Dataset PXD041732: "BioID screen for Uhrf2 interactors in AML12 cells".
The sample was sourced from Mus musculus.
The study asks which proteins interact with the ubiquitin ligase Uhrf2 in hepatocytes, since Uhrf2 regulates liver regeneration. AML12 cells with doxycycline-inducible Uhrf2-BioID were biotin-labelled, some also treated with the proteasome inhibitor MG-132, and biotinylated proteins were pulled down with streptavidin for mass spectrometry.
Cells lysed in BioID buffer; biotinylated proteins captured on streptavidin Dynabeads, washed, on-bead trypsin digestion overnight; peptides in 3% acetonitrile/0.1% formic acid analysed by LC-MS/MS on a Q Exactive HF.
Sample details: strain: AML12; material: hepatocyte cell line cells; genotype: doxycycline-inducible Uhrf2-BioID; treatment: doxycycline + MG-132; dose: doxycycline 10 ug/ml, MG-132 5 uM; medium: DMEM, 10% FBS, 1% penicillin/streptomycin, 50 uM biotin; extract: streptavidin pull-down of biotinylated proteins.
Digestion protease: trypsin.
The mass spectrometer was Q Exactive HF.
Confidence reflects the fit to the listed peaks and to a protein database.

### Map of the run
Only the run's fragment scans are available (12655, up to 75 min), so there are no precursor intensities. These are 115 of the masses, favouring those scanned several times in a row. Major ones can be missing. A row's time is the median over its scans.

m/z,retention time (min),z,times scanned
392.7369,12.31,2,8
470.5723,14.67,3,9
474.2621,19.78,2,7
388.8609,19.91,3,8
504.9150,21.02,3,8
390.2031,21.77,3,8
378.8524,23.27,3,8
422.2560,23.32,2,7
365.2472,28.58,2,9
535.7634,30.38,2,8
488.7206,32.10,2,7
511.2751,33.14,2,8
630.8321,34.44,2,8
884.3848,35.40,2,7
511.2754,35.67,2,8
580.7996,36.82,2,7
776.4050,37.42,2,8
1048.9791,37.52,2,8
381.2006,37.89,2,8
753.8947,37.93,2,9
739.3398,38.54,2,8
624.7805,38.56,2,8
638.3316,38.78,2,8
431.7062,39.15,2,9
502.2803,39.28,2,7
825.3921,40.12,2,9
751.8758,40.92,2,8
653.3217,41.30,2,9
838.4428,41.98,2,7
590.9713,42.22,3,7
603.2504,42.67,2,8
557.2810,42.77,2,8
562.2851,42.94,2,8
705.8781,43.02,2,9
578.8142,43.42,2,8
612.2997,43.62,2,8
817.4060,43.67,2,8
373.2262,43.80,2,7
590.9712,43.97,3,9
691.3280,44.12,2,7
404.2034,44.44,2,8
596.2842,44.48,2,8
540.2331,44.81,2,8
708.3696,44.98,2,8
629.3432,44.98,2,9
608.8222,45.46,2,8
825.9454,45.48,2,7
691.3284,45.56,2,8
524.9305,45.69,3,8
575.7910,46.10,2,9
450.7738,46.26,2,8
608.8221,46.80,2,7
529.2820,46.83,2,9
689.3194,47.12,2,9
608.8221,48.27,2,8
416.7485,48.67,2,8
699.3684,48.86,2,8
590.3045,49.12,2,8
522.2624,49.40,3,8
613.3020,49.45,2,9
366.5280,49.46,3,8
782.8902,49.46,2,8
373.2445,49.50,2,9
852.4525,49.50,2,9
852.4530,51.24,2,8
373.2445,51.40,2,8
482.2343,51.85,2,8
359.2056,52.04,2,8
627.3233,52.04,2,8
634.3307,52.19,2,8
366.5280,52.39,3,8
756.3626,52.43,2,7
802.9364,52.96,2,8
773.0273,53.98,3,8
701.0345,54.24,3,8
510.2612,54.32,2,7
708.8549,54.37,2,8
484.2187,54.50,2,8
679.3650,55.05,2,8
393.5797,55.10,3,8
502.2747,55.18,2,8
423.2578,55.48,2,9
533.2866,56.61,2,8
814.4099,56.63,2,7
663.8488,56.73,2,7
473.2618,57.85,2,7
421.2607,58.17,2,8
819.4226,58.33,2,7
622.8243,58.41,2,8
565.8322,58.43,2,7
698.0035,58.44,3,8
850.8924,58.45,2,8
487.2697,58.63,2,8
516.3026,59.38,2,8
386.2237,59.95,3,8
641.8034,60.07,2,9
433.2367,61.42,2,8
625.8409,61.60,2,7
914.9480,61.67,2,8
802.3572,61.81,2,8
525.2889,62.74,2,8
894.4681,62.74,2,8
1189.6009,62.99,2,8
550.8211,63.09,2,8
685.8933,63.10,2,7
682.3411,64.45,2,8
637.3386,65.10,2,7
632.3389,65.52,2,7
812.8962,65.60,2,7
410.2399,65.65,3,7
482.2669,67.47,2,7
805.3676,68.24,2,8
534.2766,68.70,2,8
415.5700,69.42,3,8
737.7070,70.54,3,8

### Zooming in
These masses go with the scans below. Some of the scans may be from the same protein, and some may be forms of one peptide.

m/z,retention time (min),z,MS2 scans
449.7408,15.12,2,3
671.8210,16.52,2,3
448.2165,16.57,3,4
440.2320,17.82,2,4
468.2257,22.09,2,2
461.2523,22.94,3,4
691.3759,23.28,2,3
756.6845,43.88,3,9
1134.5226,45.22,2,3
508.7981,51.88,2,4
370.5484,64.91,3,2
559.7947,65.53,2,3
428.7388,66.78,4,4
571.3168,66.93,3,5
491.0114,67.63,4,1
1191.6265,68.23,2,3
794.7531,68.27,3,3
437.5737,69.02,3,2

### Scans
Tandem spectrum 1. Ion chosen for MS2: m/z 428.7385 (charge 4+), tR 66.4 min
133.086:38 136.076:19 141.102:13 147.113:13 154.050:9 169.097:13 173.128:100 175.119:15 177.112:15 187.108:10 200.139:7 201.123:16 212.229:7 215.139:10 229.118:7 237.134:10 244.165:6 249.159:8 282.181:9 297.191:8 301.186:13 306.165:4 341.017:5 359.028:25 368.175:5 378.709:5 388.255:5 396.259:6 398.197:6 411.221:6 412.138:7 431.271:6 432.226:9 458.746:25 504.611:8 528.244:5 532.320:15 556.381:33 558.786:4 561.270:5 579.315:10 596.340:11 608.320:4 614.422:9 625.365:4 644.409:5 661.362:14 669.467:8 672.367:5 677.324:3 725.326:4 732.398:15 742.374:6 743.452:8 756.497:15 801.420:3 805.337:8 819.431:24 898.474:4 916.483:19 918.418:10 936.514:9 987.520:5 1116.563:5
Ranking:
- SIPAKVEAPSAETQKR (confidence 99%)
Marked peaks: int. PA-CO (141.102); int. PA (169.097); a_2+ (173.128); y_1+ (175.119); int. AK (200.139); b_2+ (201.123); int. VE (229.118); b_5++ (249.159); int. IPA (282.181); int. PAK (297.191); y_8+++ (306.165); y_14++++ (378.709); int. PAKV (396.259); y_3+ (431.271); y_8++ (458.746); y_14+++ (504.611); y_4+ (532.320); y_10++ (558.786); int. PAKVEA (596.340); y_11++ (608.320); y_5+ (661.362); y_12++ (672.367); y_6+ (732.398); y_7-H2O+ (801.420); y_7+ (819.431); y_8-H2O+ (898.474); y_8+ (916.483); y_9+ (987.520); y_10+ (1116.563)
Apparently also in the isolation window: MVHIDEEMGPK (3+, m/z 429.20): y_1+ (147.113); y_2+ (244.165); y_3+ (301.186); b_3+ (368.175); y_4+ (432.226); y_5+ (561.270); b_6+ (725.326); y_7+ (805.337); y_8+ (918.418)

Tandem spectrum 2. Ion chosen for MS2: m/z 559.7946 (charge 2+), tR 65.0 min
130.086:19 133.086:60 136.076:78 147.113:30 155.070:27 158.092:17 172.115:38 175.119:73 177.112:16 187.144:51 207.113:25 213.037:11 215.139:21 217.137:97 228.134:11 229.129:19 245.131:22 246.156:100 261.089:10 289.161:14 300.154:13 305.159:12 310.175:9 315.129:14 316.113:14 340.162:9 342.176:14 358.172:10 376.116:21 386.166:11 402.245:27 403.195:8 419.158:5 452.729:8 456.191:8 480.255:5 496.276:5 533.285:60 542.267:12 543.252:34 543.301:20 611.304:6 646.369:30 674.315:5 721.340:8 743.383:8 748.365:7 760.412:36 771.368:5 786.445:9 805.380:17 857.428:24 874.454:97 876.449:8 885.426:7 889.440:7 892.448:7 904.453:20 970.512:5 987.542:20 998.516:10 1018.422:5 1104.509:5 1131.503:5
Ranking:
- MLNNLMLNR (confidence 99%)
Marked peaks: y_1-NH3+ (158.092); y_1+ (175.119); a_2+ (217.137); b_2+ (245.131); y_2+ (289.161); int. LNN (342.176); y_3+ (402.245); b_4-NH3+ (456.191); y_4+ (533.285); y_5+ (646.369); y_6-NH3+ (743.383); y_6+ (760.412); y_7-NH3+ (857.428); y_7+ (874.454); y_8-NH3+ (970.512); y_8+ (987.542)

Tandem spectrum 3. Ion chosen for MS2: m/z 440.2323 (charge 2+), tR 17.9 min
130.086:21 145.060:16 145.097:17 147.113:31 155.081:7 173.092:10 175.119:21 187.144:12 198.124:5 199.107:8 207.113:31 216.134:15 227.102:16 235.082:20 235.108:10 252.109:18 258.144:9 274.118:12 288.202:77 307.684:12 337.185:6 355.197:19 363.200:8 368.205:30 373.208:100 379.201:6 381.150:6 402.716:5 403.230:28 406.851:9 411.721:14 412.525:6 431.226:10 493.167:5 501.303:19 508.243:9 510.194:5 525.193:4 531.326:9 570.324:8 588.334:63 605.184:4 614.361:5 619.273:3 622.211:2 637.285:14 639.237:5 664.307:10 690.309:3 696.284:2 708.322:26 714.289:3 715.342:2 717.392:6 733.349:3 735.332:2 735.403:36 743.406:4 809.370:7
Ranking:
- GSFSKPEK (confidence 99%)
Marked peaks: y_1-NH3+ (130.086); b_2+ (145.060); y_1+ (147.113); int. SK-H2O (198.124); int. PE-CO (199.107); int. SF-CO (207.113); int. SK (216.134); int. PE (227.102); int. SF (235.108); y_2-H2O+ (258.144); b_3-H2O+ (274.118); y_3-H2O+ (355.197); int. FSK (363.200); y_6++ (368.205); y_3+ (373.208); y_7-H2O++ (402.716); y_7++ (411.721); prec-H2O++ (431.226); y_4+ (501.303); y_5-H2O+ (570.324); y_5+ (588.334); b_7-H2O+ (715.342); y_6-H2O+ (717.392); b_7+ (733.349); y_6+ (735.403)
Apparently also in the isolation window: NHEEEM(ox)KDLR (3+, m/z 439.53): y_1+ (175.119); b_2+ (252.109); y_2+ (288.202); b_3+ (381.150); y_3+ (403.230); b_4+ (510.194); y_4+ (531.326); b_5+ (639.237)

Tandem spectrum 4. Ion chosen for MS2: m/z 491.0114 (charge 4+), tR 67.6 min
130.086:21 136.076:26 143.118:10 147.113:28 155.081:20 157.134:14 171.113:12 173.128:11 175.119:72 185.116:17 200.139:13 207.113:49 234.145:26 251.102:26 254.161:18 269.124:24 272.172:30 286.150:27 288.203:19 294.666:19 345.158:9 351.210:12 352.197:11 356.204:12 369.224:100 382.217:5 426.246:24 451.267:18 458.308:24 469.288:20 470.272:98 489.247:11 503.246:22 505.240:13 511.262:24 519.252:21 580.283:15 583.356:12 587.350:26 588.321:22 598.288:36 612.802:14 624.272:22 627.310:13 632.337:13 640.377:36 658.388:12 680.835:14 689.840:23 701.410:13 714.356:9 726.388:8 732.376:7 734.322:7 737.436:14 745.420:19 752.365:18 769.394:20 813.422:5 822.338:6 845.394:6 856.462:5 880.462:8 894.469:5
Ranking:
- ERPQSPGKQESPGITPPR (confidence 99%)
Marked peaks: int. GI-CO (143.118); int. PG (155.081); int. GI (171.113); y_1+ (175.119); y_3++ (185.116); y_2-H2O+ (254.161); b_2-NH3+ (269.124); y_2+ (272.172); b_2+ (286.150); y_3-NH3+ (352.197); y_3+ (369.224); int. RPQ (382.217); y_4+ (470.272); b_4+ (511.262); b_5-H2O+ (580.283); y_5+ (583.356); b_5+ (598.288); b_11++ (612.802); int. PGKQES (627.310); y_6+ (640.377); b_13-H2O++ (680.835); b_13++ (689.840); y_7+ (737.436); b_7+ (752.365); b_8+ (880.462)

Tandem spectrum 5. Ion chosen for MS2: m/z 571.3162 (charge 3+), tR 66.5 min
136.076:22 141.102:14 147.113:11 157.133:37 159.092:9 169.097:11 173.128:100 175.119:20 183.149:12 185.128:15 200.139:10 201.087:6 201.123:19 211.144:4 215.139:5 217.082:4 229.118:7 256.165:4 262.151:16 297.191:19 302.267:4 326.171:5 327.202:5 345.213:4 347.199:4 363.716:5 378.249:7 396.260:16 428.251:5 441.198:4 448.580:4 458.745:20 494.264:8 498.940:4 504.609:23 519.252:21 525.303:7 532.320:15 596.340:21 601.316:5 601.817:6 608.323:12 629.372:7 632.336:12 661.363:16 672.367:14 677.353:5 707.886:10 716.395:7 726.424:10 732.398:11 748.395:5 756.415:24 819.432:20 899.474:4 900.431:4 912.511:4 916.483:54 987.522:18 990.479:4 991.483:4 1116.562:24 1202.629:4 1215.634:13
Same neutral mass as scan 1, at another charge and at about the same time. The peaks in common include scan 1's y_7+, y_8+, y_8++, y_9+, y_10+, y_11++, y_12++ and y_14+++.
Ranking:
- SIPAKVEAPSAETQKR (confidence 99%)
Marked peaks: int. PA-CO (141.102); int. PA (169.097); a_2+ (173.128); y_1+ (175.119); int. IP-CO (183.149); int. AK (200.139); int. EA (201.087); b_2+ (201.123); int. IP (211.144); int. VE (229.118); int. PAK (297.191); int. PAKV (396.260); int. AKVE (428.251); y_8++ (458.745); y_9++ (494.264); y_14+++ (504.609); int. PAKVE (525.303); y_4+ (532.320); int. PAKVEA (596.340); y_11++ (608.323); b_13-H2O++ (632.336); y_5+ (661.363); y_12++ (672.367); y_13++ (707.886); y_6+ (732.398); y_14++ (756.415); y_7+ (819.432); y_8+ (916.483); y_9+ (987.522); y_10+ (1116.562); y_11+ (1215.634)

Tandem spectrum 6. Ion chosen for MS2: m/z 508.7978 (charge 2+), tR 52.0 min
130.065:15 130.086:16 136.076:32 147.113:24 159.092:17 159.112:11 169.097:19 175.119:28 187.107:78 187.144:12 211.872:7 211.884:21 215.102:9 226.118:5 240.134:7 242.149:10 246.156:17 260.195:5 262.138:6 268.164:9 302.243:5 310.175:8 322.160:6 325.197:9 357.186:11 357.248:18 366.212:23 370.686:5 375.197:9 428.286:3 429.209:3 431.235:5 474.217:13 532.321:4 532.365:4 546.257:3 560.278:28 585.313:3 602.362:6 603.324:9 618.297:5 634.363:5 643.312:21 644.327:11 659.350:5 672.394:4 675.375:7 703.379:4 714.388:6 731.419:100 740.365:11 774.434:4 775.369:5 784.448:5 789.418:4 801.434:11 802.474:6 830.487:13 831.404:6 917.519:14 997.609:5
Ranking:
- VSVPARPYK (confidence 99%)
Marked peaks: y_1-NH3+ (130.086); Y immonium (136.076); y_1+ (147.113); a_2+ (159.112); b_2-H2O+ (169.097); b_2+ (187.107); b_3-H2O+ (268.164); y_2+ (310.175); int. PAR (325.197); y_6++ (366.212); int. PARPY (585.313); y_5+ (634.363); y_6-NH3+ (714.388); y_6+ (731.419); y_7+ (830.487); y_8+ (917.519)

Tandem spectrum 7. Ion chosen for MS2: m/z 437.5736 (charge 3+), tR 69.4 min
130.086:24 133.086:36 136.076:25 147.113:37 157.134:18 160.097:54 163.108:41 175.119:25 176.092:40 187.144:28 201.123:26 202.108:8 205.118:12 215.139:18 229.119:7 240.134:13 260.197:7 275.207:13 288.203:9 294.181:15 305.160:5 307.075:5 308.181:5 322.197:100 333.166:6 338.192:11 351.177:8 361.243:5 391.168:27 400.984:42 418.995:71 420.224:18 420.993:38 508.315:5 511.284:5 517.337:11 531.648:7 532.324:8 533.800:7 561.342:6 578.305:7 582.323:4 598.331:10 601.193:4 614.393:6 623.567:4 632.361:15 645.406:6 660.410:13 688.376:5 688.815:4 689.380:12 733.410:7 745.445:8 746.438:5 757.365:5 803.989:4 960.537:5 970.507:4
Ranking:
- NVHNITDLEKK (confidence 99%)
Marked peaks: y_1-NH3+ (130.086); y_1+ (147.113); b_3++ (176.092); y_2+ (275.207); b_3-H2O+ (333.166); b_3+ (351.177); y_4+ (517.337); b_5+ (578.305); y_5+ (632.361); y_6+ (733.410); y_8+ (960.537)

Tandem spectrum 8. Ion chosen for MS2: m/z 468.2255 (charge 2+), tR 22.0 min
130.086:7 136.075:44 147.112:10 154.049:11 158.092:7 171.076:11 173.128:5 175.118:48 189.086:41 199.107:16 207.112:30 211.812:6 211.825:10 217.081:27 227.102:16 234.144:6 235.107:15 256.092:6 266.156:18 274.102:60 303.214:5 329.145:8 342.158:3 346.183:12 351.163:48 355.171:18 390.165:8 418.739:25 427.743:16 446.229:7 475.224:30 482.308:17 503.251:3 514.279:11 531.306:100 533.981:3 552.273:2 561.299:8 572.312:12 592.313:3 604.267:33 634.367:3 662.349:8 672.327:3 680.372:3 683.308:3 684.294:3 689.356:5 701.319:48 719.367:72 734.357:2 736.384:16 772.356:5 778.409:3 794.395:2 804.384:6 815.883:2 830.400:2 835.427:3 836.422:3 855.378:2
Ranking:
- SEGMPMKR (confidence 99%)
Marked peaks: y_1-NH3+ (158.092); y_1+ (175.118); a_2+ (189.086); b_2+ (217.081); b_3-H2O+ (256.092); y_4++ (266.156); b_3+ (274.102); y_2+ (303.214); y_4-NH3+ (514.279); y_4+ (531.306); y_5+ (662.349); y_6+ (719.367); y_7-H2O+ (830.400)
Apparently also in the isolation window: YAPEEGNR (2+, m/z 468.21): b_2+ (235.107); y_3+ (346.183); y_4+ (475.224); y_5+ (604.267); y_6+ (701.319); y_7+ (772.356)

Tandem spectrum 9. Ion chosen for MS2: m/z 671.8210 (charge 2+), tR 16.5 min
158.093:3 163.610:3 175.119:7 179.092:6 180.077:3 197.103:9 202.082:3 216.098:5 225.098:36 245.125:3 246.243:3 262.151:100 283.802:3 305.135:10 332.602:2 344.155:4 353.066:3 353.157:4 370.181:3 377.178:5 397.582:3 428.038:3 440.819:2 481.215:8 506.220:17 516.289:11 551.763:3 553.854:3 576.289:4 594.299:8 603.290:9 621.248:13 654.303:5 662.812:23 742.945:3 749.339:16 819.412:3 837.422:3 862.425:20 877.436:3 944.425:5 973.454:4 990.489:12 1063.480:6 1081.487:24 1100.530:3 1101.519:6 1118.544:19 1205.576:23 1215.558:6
Ranking:
- HSQQLKDEDSR (confidence 99%)
Marked peaks: y_1-NH3+ (158.093); y_1+ (175.119); a_2+ (197.103); int. SQ (216.098); b_2+ (225.098); y_2-NH3+ (245.125); y_2+ (262.151); int. SQQ (344.155); b_3+ (353.157); y_3+ (377.178); b_4+ (481.215); y_4+ (506.220); b_5-H2O+ (576.289); b_5+ (594.299); y_10++ (603.290); y_5+ (621.248); prec-H2O++ (662.812); y_6+ (749.339); b_7-H2O+ (819.412); b_7+ (837.422); y_7+ (862.425); y_8-NH3+ (973.454); y_8+ (990.489); b_9-H2O+ (1063.480); b_9+ (1081.487); y_9-H2O+ (1100.530); y_9-NH3+ (1101.519); y_9+ (1118.544); y_10+ (1205.576)

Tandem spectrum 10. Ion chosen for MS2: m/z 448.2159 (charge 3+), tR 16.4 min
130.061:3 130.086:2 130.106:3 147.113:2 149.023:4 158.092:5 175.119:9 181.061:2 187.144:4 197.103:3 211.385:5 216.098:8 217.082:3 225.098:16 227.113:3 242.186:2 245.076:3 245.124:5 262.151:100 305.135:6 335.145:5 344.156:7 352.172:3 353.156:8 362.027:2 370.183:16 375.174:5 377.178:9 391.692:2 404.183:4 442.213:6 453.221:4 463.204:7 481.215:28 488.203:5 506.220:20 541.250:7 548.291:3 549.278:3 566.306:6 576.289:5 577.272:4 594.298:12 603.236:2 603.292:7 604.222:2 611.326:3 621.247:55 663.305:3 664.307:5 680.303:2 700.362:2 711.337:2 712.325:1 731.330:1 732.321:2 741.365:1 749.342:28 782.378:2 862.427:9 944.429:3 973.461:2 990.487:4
The same neutral mass as scan 9, at another charge and at about the same time. The peaks in common include that scan's y_2+, y_3+, y_4+, y_5+, y_6+, y_7+, y_8+ and y_10++.
Ranking:
- HSQQLKDEDSR (confidence 99%)
Marked peaks: y_1-NH3+ (158.092); y_1+ (175.119); a_2+ (197.103); int. SQ (216.098); int. DE-CO (217.082); b_2+ (225.098); int. LK (242.186); int. DE (245.076); y_2-NH3+ (245.124); y_2+ (262.151); b_3-H2O+ (335.145); int. SQQ (344.156); b_3+ (353.156); y_6++ (375.174); y_3+ (377.178); prec-H2O+++ (442.213); a_4+ (453.221); b_4-H2O+ (463.204); b_4+ (481.215); y_4+ (506.220); b_9++ (541.250); a_5+ (566.306); b_5-H2O+ (576.289); b_5-NH3+ (577.272); b_5+ (594.298); y_5-H2O+ (603.236); y_10++ (603.292); y_5-NH3+ (604.222); y_5+ (621.247); y_6-H2O+ (731.330); y_6-NH3+ (732.321); y_6+ (749.342); y_7+ (862.427); y_8-NH3+ (973.461); y_8+ (990.487)

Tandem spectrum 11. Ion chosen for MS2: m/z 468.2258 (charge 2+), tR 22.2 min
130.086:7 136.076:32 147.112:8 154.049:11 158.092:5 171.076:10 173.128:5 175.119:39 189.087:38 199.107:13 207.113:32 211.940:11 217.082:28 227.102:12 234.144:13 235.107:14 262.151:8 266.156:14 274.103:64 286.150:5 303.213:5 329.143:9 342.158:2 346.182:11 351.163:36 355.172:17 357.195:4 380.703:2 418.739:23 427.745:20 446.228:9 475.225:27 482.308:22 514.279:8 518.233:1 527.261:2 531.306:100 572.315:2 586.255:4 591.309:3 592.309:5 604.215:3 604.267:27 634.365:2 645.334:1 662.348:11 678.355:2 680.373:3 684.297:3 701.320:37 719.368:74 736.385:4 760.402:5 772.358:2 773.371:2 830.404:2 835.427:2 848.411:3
The same precursor as scan 8 and at about the same time. Shared peaks include scan 8's b_2+, b_3+, y_1+, y_2+, y_4+, y_4++, y_5+ and y_6+.
Ranking:
- SEGMPMKR (confidence 99%)
Marked peaks: y_1-NH3+ (158.092); y_1+ (175.119); a_2+ (189.087); b_2+ (217.082); y_4++ (266.156); b_3+ (274.103); y_2+ (303.213); int. PMK (357.195); y_4-NH3+ (514.279); y_4+ (531.306); y_5+ (662.348); y_6+ (719.368); y_7-H2O+ (830.404); y_7+ (848.411)
Apparently also in the isolation window: YAPEEGNR (2+, m/z 468.21): b_2+ (235.107); y_3+ (346.182); y_4+ (475.225); y_5+ (604.267); y_6+ (701.320); y_7+ (772.358)

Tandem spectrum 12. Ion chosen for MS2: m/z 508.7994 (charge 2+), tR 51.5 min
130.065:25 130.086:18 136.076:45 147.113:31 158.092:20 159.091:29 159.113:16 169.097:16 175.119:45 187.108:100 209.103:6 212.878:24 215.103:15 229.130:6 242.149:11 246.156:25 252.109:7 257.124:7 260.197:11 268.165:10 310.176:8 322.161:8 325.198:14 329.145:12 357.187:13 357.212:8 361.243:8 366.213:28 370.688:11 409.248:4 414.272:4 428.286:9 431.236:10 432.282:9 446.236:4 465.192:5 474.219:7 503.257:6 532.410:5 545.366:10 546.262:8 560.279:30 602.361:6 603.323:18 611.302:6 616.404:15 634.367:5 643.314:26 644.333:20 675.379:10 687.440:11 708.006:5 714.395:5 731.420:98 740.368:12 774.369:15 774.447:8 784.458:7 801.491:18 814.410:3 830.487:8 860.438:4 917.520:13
The same precursor as scan 6. The peaks in common include scan 6's b_2+, y_1+, y_2+, y_5+, y_6+, y_6++, y_7+ and y_8+.
Ranking:
- VSVPARPYK (confidence 99%)
Marked peaks: y_1-NH3+ (130.086); Y immonium (136.076); y_1+ (147.113); a_2+ (159.113); b_2-H2O+ (169.097); b_2+ (187.108); b_3-H2O+ (268.165); y_2+ (310.176); int. PAR (325.198); y_6++ (366.213); y_5+ (634.367); y_6-NH3+ (714.395); y_6+ (731.420); y_7+ (830.487); y_8+ (917.520)

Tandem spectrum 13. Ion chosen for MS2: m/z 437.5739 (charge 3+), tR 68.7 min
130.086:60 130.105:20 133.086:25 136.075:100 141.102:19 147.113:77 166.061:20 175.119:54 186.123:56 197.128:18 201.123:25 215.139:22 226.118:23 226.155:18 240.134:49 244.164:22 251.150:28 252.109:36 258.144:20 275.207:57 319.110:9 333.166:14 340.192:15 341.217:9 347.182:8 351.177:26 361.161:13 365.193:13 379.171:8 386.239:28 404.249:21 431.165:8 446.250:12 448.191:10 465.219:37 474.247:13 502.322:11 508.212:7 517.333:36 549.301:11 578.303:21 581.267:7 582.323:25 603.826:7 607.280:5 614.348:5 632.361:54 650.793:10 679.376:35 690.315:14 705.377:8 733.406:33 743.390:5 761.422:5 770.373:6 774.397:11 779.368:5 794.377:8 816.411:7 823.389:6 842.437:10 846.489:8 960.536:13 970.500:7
Same precursor as scan 7. Shared peaks include that scan's b_3+, b_5+, y_1+, y_2+, y_4+, y_5+, y_6+ and y_8+.
Ranking:
- NVHNITDLEKK (confidence 99%)
Marked peaks: y_1-NH3+ (130.086); y_1+ (147.113); a_2+ (186.123); int. IT-H2O (197.128); int. IT (215.139); int. EK-H2O (240.134); int. HN (252.109); int. EK (258.144); y_2+ (275.207); b_3-H2O+ (333.166); b_3+ (351.177); int. HNI (365.193); y_3-H2O+ (386.239); y_3+ (404.249); b_4-NH3+ (448.191); b_4+ (465.219); y_4+ (517.333); y_9++ (549.301); b_5+ (578.303); y_5-H2O+ (614.348); y_5+ (632.361); y_6+ (733.406); b_7+ (794.377); y_7+ (846.489); y_8+ (960.536)

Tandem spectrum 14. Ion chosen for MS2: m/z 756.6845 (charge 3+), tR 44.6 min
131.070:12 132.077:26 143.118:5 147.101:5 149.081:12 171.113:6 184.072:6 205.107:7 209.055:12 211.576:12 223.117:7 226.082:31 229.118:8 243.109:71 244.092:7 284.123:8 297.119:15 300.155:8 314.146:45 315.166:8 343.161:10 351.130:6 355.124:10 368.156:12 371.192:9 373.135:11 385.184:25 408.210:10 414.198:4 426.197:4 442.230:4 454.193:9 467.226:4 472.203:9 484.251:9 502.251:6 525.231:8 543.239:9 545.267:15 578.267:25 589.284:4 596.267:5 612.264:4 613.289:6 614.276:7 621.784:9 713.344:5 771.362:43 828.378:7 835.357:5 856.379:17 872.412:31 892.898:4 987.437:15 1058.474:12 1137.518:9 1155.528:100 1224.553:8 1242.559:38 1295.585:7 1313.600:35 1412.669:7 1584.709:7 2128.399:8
Ranking:
- NQAAVEAGDVASPADTPEHSSSK (confidence 99%)
Marked peaks: int. AV-CO (143.118); int. AV (171.113); b_2-NH3+ (226.082); int. VE (229.118); b_2+ (243.109); int. AGD (244.092); int. PAD (284.123); b_3-NH3+ (297.119); int. AVE (300.155); b_3+ (314.146); int. AGDV (343.161); b_4-NH3+ (368.156); int. AAVE (371.192); int. EAGD (373.135); b_4+ (385.184); y_4+ (408.210); b_5-NH3+ (467.226); b_5+ (484.251); y_5+ (545.267); y_11++ (578.267); b_6-NH3+ (596.267); b_6+ (613.289); y_12++ (621.784); y_7+ (771.362); y_17++ (828.378); b_9+ (856.379); y_8+ (872.412); y_18++ (892.898); y_9+ (987.437); y_10+ (1058.474); y_11-H2O+ (1137.518); y_11+ (1155.528); y_12-H2O+ (1224.553); y_12+ (1242.559); y_13-H2O+ (1295.585); y_13+ (1313.600); y_14+ (1412.669); y_16+ (1584.709)

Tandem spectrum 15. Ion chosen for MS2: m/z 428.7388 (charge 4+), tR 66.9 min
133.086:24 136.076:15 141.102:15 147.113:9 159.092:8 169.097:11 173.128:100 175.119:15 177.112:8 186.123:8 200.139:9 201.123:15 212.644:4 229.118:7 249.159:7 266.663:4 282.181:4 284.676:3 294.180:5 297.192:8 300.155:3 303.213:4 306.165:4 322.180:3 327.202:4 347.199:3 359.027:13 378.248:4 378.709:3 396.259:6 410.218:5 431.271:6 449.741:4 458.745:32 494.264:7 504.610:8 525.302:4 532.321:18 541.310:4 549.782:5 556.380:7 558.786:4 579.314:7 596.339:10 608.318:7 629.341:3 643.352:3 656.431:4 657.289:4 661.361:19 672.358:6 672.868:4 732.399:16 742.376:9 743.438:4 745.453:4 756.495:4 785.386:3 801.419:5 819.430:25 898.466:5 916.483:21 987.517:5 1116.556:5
The same neutral mass as scan 5, in a different charge state and at about the same time. Shared peaks include that scan's y_7+, y_8+, y_8++, y_9+, y_9++, y_10+, y_11++ and y_14+++.
Ranking:
- SIPAKVEAPSAETQKR (confidence 99%)
Marked peaks: int. PA-CO (141.102); int. PA (169.097); a_2+ (173.128); y_1+ (175.119); int. AK (200.139); b_2+ (201.123); int. VE (229.118); b_5++ (249.159); y_4++ (266.663); int. IPA (282.181); int. PAK (297.192); int. VEA (300.155); y_2+ (303.213); y_8+++ (306.165); y_5-H2O++ (322.180); y_14++++ (378.709); int. PAKV (396.259); y_7++ (410.218); y_3+ (431.271); y_8-H2O++ (449.741); y_8++ (458.745); y_9++ (494.264); y_14+++ (504.610); int. PAKVE (525.302); y_4+ (532.321); y_10-H2O++ (549.782); y_10++ (558.786); int. PAKVEA (596.339); y_11++ (608.318); y_5-H2O+ (643.352); y_5+ (661.361); y_6+ (732.399); y_7-H2O+ (801.419); y_7+ (819.430); y_8-H2O+ (898.466); y_8+ (916.483); y_9+ (987.517); y_10+ (1116.556)

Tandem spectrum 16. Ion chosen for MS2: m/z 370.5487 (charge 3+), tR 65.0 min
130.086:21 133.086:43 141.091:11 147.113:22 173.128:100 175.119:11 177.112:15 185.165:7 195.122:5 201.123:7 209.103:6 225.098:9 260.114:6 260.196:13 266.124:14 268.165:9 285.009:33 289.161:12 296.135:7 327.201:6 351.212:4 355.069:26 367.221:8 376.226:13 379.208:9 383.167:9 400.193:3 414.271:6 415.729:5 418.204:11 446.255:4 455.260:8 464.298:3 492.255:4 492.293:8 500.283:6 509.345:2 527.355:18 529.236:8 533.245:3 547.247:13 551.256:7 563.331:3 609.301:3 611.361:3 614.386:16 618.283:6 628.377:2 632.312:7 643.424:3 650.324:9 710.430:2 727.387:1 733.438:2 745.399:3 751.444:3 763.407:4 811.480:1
Ranking:
- SLGTHSPAVLK (confidence 99%)
Marked peaks: y_1-NH3+ (130.086); y_1+ (147.113); a_2+ (173.128); b_2+ (201.123); y_2+ (260.196); int. PAV (268.165); int. GTH (296.135); y_7-H2O++ (367.221); y_7++ (376.226); int. GTHS (383.167); y_9-H2O++ (446.255); y_9++ (455.260); y_5+ (527.355); y_6+ (614.386); y_7-H2O+ (733.438); y_7+ (751.444)

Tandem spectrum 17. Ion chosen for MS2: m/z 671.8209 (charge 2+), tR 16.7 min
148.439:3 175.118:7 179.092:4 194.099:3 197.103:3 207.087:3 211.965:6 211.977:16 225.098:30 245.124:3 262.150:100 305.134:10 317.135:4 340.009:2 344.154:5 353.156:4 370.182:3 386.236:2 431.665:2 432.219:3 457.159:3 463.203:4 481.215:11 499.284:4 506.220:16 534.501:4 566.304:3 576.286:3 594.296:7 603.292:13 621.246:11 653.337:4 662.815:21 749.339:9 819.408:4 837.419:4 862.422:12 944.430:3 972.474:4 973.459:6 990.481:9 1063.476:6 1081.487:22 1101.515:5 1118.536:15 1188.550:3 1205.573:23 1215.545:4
Same precursor as scan 9 and at about the same time. Recurring here: scan 9's y_4+, y_5+, y_6+, y_7+, y_8+, y_9+, y_10+ and y_10++.
Ranking:
- HSQQLKDEDSR (confidence 99%)
Marked peaks: y_1+ (175.118); a_2+ (197.103); b_2-H2O+ (207.087); b_2+ (225.098); y_2-NH3+ (245.124); y_2+ (262.150); int. SQQ (344.154); b_3+ (353.156); b_4-H2O+ (463.203); b_4+ (481.215); y_4+ (506.220); a_5+ (566.304); b_5-H2O+ (576.286); b_5+ (594.296); y_10++ (603.292); y_5+ (621.246); prec-H2O++ (662.815); y_6+ (749.339); b_7-H2O+ (819.408); b_7+ (837.419); y_7+ (862.422); y_8-H2O+ (972.474); y_8-NH3+ (973.459); y_8+ (990.481); b_9-H2O+ (1063.476); b_9+ (1081.487); y_9-NH3+ (1101.515); y_9+ (1118.536); y_10-NH3+ (1188.550); y_10+ (1205.573)

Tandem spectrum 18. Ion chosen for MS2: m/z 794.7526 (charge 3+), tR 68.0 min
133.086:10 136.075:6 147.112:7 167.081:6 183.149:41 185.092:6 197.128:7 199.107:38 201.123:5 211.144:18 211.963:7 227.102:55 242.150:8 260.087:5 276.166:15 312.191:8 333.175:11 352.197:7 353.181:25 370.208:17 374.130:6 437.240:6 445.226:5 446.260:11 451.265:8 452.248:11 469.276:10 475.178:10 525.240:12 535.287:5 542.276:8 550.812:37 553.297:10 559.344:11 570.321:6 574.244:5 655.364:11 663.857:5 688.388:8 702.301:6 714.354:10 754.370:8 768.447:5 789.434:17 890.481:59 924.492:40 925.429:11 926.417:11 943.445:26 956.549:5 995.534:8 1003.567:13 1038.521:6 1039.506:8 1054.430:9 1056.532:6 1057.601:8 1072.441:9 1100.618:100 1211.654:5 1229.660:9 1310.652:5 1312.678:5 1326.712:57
Ranking:
- QLQVTNSGDIPEPITTEILGEK (confidence 99%)
Marked peaks: y_1+ (147.112); int. IP-CO (183.149); int. PE-CO (199.107); int. VT (201.123); int. IP (211.144); int. PE (227.102); b_2+ (242.150); int. SGD (260.087); int. PIT (312.191); y_3+ (333.175); b_3-H2O+ (352.197); b_3-NH3+ (353.181); b_3+ (370.208); int. NSGD (374.130); int. IPEP (437.240); int. ITTE (445.226); y_4+ (446.260); b_4-H2O+ (451.265); b_4-NH3+ (452.248); b_4+ (469.276); y_10++ (550.812); b_5-NH3+ (553.297); y_5+ (559.344); b_5+ (570.321); int. PITTEI (655.364); y_12++ (663.857); y_6+ (688.388); b_7-NH3+ (754.370); y_7+ (789.434); y_8+ (890.481); b_9-H2O+ (925.429); b_9-NH3+ (926.417); b_9+ (943.445); y_9+ (1003.567); b_10-H2O+ (1038.521); b_10-NH3+ (1039.506); b_10+ (1056.532); y_10+ (1100.618); y_11-H2O+ (1211.654); y_11+ (1229.660); y_12+ (1326.712)

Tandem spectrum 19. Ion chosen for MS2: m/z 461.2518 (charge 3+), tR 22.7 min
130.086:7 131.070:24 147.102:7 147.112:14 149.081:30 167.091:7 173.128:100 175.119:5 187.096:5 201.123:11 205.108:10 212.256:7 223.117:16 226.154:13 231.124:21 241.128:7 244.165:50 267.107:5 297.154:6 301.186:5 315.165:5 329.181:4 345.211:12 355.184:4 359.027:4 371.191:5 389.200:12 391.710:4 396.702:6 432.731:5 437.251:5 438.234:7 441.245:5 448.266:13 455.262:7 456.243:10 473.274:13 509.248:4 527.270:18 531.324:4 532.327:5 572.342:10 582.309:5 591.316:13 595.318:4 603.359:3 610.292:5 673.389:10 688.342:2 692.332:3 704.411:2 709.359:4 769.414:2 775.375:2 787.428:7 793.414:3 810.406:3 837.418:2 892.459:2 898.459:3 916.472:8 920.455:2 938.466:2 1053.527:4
Ranking:
- SIKHENTVQTPK (confidence 99%)
Marked peaks: y_1-NH3+ (130.086); y_1+ (147.112); a_2+ (173.128); b_2+ (201.123); y_2-H2O+ (226.154); y_2+ (244.165); int. HE (267.107); int. NTV-H2O (297.154); int. NTV (315.165); int. TVQ (329.181); y_3+ (345.211); b_6++ (355.184); b_7-H2O++ (396.702); b_4-H2O+ (448.266); y_4-H2O+ (455.262); y_4-NH3+ (456.243); y_4+ (473.274); int. KHEN (509.248); y_9++ (527.270); y_5+ (572.342); y_10-H2O++ (582.309); y_10++ (591.316); b_5+ (595.318); y_6+ (673.389); b_6-NH3+ (692.332); b_6+ (709.359); y_7-H2O+ (769.414); y_7+ (787.428); b_7+ (810.406); b_8-NH3+ (892.459); y_8-H2O+ (898.459); y_8+ (916.472); y_9+ (1053.527)

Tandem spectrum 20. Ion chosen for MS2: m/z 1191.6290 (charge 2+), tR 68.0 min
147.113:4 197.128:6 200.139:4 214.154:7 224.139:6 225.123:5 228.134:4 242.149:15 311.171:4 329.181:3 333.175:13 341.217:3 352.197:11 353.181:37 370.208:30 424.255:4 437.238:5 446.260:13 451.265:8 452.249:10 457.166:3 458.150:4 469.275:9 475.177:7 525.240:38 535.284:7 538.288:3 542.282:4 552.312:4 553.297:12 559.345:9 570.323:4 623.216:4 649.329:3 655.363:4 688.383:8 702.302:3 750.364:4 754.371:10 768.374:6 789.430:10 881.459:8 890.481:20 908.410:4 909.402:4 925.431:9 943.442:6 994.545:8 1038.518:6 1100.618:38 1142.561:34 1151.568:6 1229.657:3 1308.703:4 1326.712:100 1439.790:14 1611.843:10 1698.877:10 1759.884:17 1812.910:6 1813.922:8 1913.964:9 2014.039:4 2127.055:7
Same neutral mass as scan 18, in a different charge state and at about the same time. The peaks in common include that scan's y_4+, y_5+, y_6+, y_7+, y_8+, y_10+, y_11+ and y_12+.
Ranking:
- QLQVTNSGDIPEPITTEILGEK (confidence 99%)
Marked peaks: y_1+ (147.113); int. QV-CO (200.139); a_2+ (214.154); b_2-H2O+ (224.139); b_2-NH3+ (225.123); int. QV (228.134); b_2+ (242.149); int. QVT-H2O (311.171); int. QVT (329.181); y_3+ (333.175); int. LQV (341.217); b_3-H2O+ (352.197); b_3-NH3+ (353.181); b_3+ (370.208); int. IPEP (437.238); y_4+ (446.260); b_4-H2O+ (451.265); b_4-NH3+ (452.249); b_4+ (469.275); int. PEPIT (538.288); int. PITTE (542.282); b_5-H2O+ (552.312); b_5-NH3+ (553.297); y_5+ (559.345); b_5+ (570.323); int. PITTEI (655.363); y_6+ (688.383); b_7-NH3+ (754.371); y_7+ (789.430); y_8+ (890.481); b_9-H2O+ (925.431); b_9+ (943.442); b_10-H2O+ (1038.518); y_10+ (1100.618); y_11+ (1229.657); y_12-H2O+ (1308.703); y_12+ (1326.712); y_13+ (1439.790); y_15+ (1611.843); y_16+ (1698.877); y_17+ (1812.910); y_17+ 13C (1813.922); y_18+ (1913.964)

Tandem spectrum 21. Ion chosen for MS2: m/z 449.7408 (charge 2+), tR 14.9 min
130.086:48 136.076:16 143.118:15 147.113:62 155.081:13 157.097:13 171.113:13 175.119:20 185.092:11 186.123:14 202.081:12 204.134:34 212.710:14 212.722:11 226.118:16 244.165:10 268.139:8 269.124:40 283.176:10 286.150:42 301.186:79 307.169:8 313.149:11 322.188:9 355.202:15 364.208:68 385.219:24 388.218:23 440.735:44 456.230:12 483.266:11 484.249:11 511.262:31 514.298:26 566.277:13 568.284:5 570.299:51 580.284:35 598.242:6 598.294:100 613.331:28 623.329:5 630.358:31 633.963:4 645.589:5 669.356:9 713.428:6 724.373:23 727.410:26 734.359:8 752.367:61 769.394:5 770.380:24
Relative to scan 4, the neutral mass is about 1062.55 Da lighter. Recurring here: that scan's b_2+, b_4+, b_5+ and b_7+.
Ranking:
- ERPQSPGK (confidence 99%)
Marked peaks: y_1-NH3+ (130.086); y_1+ (147.113); int. PG (155.081); int. SP-CO (157.097); int. SP (185.092); y_2-H2O+ (186.123); y_2+ (204.134); int. PQ (226.118); b_2-H2O+ (268.139); b_2-NH3+ (269.124); y_3-H2O+ (283.176); b_2+ (286.150); y_3+ (301.186); y_6++ (307.169); int. PQS (313.149); y_7++ (385.219); y_4+ (388.218); prec-H2O++ (440.735); a_4+ (483.266); b_4+ (511.262); a_5+ (570.299); b_5-H2O+ (580.284); b_5+ (598.294); y_6+ (613.331); a_7+ (724.373); b_7-H2O+ (734.359); b_7+ (752.367)

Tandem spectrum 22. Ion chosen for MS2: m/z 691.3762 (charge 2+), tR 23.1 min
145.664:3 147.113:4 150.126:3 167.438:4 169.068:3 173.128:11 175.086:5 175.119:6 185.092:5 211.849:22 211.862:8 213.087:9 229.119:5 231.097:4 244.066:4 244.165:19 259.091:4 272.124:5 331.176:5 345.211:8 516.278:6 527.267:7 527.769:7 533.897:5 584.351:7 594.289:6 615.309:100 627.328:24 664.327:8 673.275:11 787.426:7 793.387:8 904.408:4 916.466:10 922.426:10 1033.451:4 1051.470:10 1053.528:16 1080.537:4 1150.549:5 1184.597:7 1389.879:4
The same neutral mass as scan 19, at another charge and at about the same time. The peaks in common include that scan's y_1+, y_2+, y_3+, y_7+, y_8+, y_9+ and y_9++.
Ranking:
- SIKHENTVQTPK (confidence 99%)
Marked peaks: y_1+ (147.113); a_2+ (173.128); y_2+ (244.165); y_3+ (345.211); y_9++ (527.267); y_9++ 13C (527.769); y_7+ (787.426); b_7-NH3+ (793.387); y_8+ (916.466); y_9+ (1053.528)

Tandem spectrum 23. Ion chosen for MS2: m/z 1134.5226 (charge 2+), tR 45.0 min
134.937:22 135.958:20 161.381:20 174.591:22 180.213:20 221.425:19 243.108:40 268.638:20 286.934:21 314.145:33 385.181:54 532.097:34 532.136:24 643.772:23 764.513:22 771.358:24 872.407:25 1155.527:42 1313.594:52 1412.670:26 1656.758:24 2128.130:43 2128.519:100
Same neutral mass as scan 14, in a different charge state and at about the same time. Shared peaks include scan 14's b_2+, b_3+, b_4+, y_7+, y_8+, y_11+, y_13+ and y_14+.
Ranking:
- NQAAVEAGDVASPADTPEHSSSK (confidence 90%)
Marked peaks: b_2+ (243.108); b_3+ (314.145); b_4+ (385.181); y_7+ (771.358); y_8+ (872.407); y_11+ (1155.527); y_13+ (1313.594); y_14+ (1412.670)

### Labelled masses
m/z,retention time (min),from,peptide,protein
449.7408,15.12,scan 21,ERPQSPGK,Mki67
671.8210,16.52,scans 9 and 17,HSQQLKDEDSR,Mki67
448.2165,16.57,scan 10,HSQQLKDEDSR,Mki67
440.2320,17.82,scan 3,GSFSKPEK,Mki67
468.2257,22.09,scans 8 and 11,SEGMPMKR,Mki67
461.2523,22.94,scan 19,SIKHENTVQTPK,Mki67
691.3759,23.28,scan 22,SIKHENTVQTPK,Mki67
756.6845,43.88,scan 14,NQAAVEAGDVASPADTPEHSSSK,Mki67
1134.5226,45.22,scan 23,NQAAVEAGDVASPADTPEHSSSK,Mki67
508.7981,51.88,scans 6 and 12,VSVPARPYK,Mki67
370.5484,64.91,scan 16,SLGTHSPAVLK,Mki67
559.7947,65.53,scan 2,MLNNLMLNR,Mki67
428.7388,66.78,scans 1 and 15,SIPAKVEAPSAETQKR,Mki67
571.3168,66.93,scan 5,SIPAKVEAPSAETQKR,Mki67
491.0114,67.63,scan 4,ERPQSPGKQESPGITPPR,Mki67
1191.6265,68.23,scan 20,QLQVTNSGDIPEPITTEILGEK,Mki67
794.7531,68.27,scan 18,QLQVTNSGDIPEPITTEILGEK,Mki67
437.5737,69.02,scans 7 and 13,NVHNITDLEKK,Mki67

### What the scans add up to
- Scans 1, 2, 3, 4, 5, 6, 7, 8, 9, 10, 11, 12, 13, 14, 15, 16, 17, 18, 19, 20, 21, 22 and 23: 13 peptides of Proliferation marker protein Ki-67 (Mki67, E9PVX6). These scans cover residues 320-330, 362-384, 387-402, 419-426, 456-463, 498-508, 513-530, 667-684, 727-748 and 774-796 of its 3177 residues.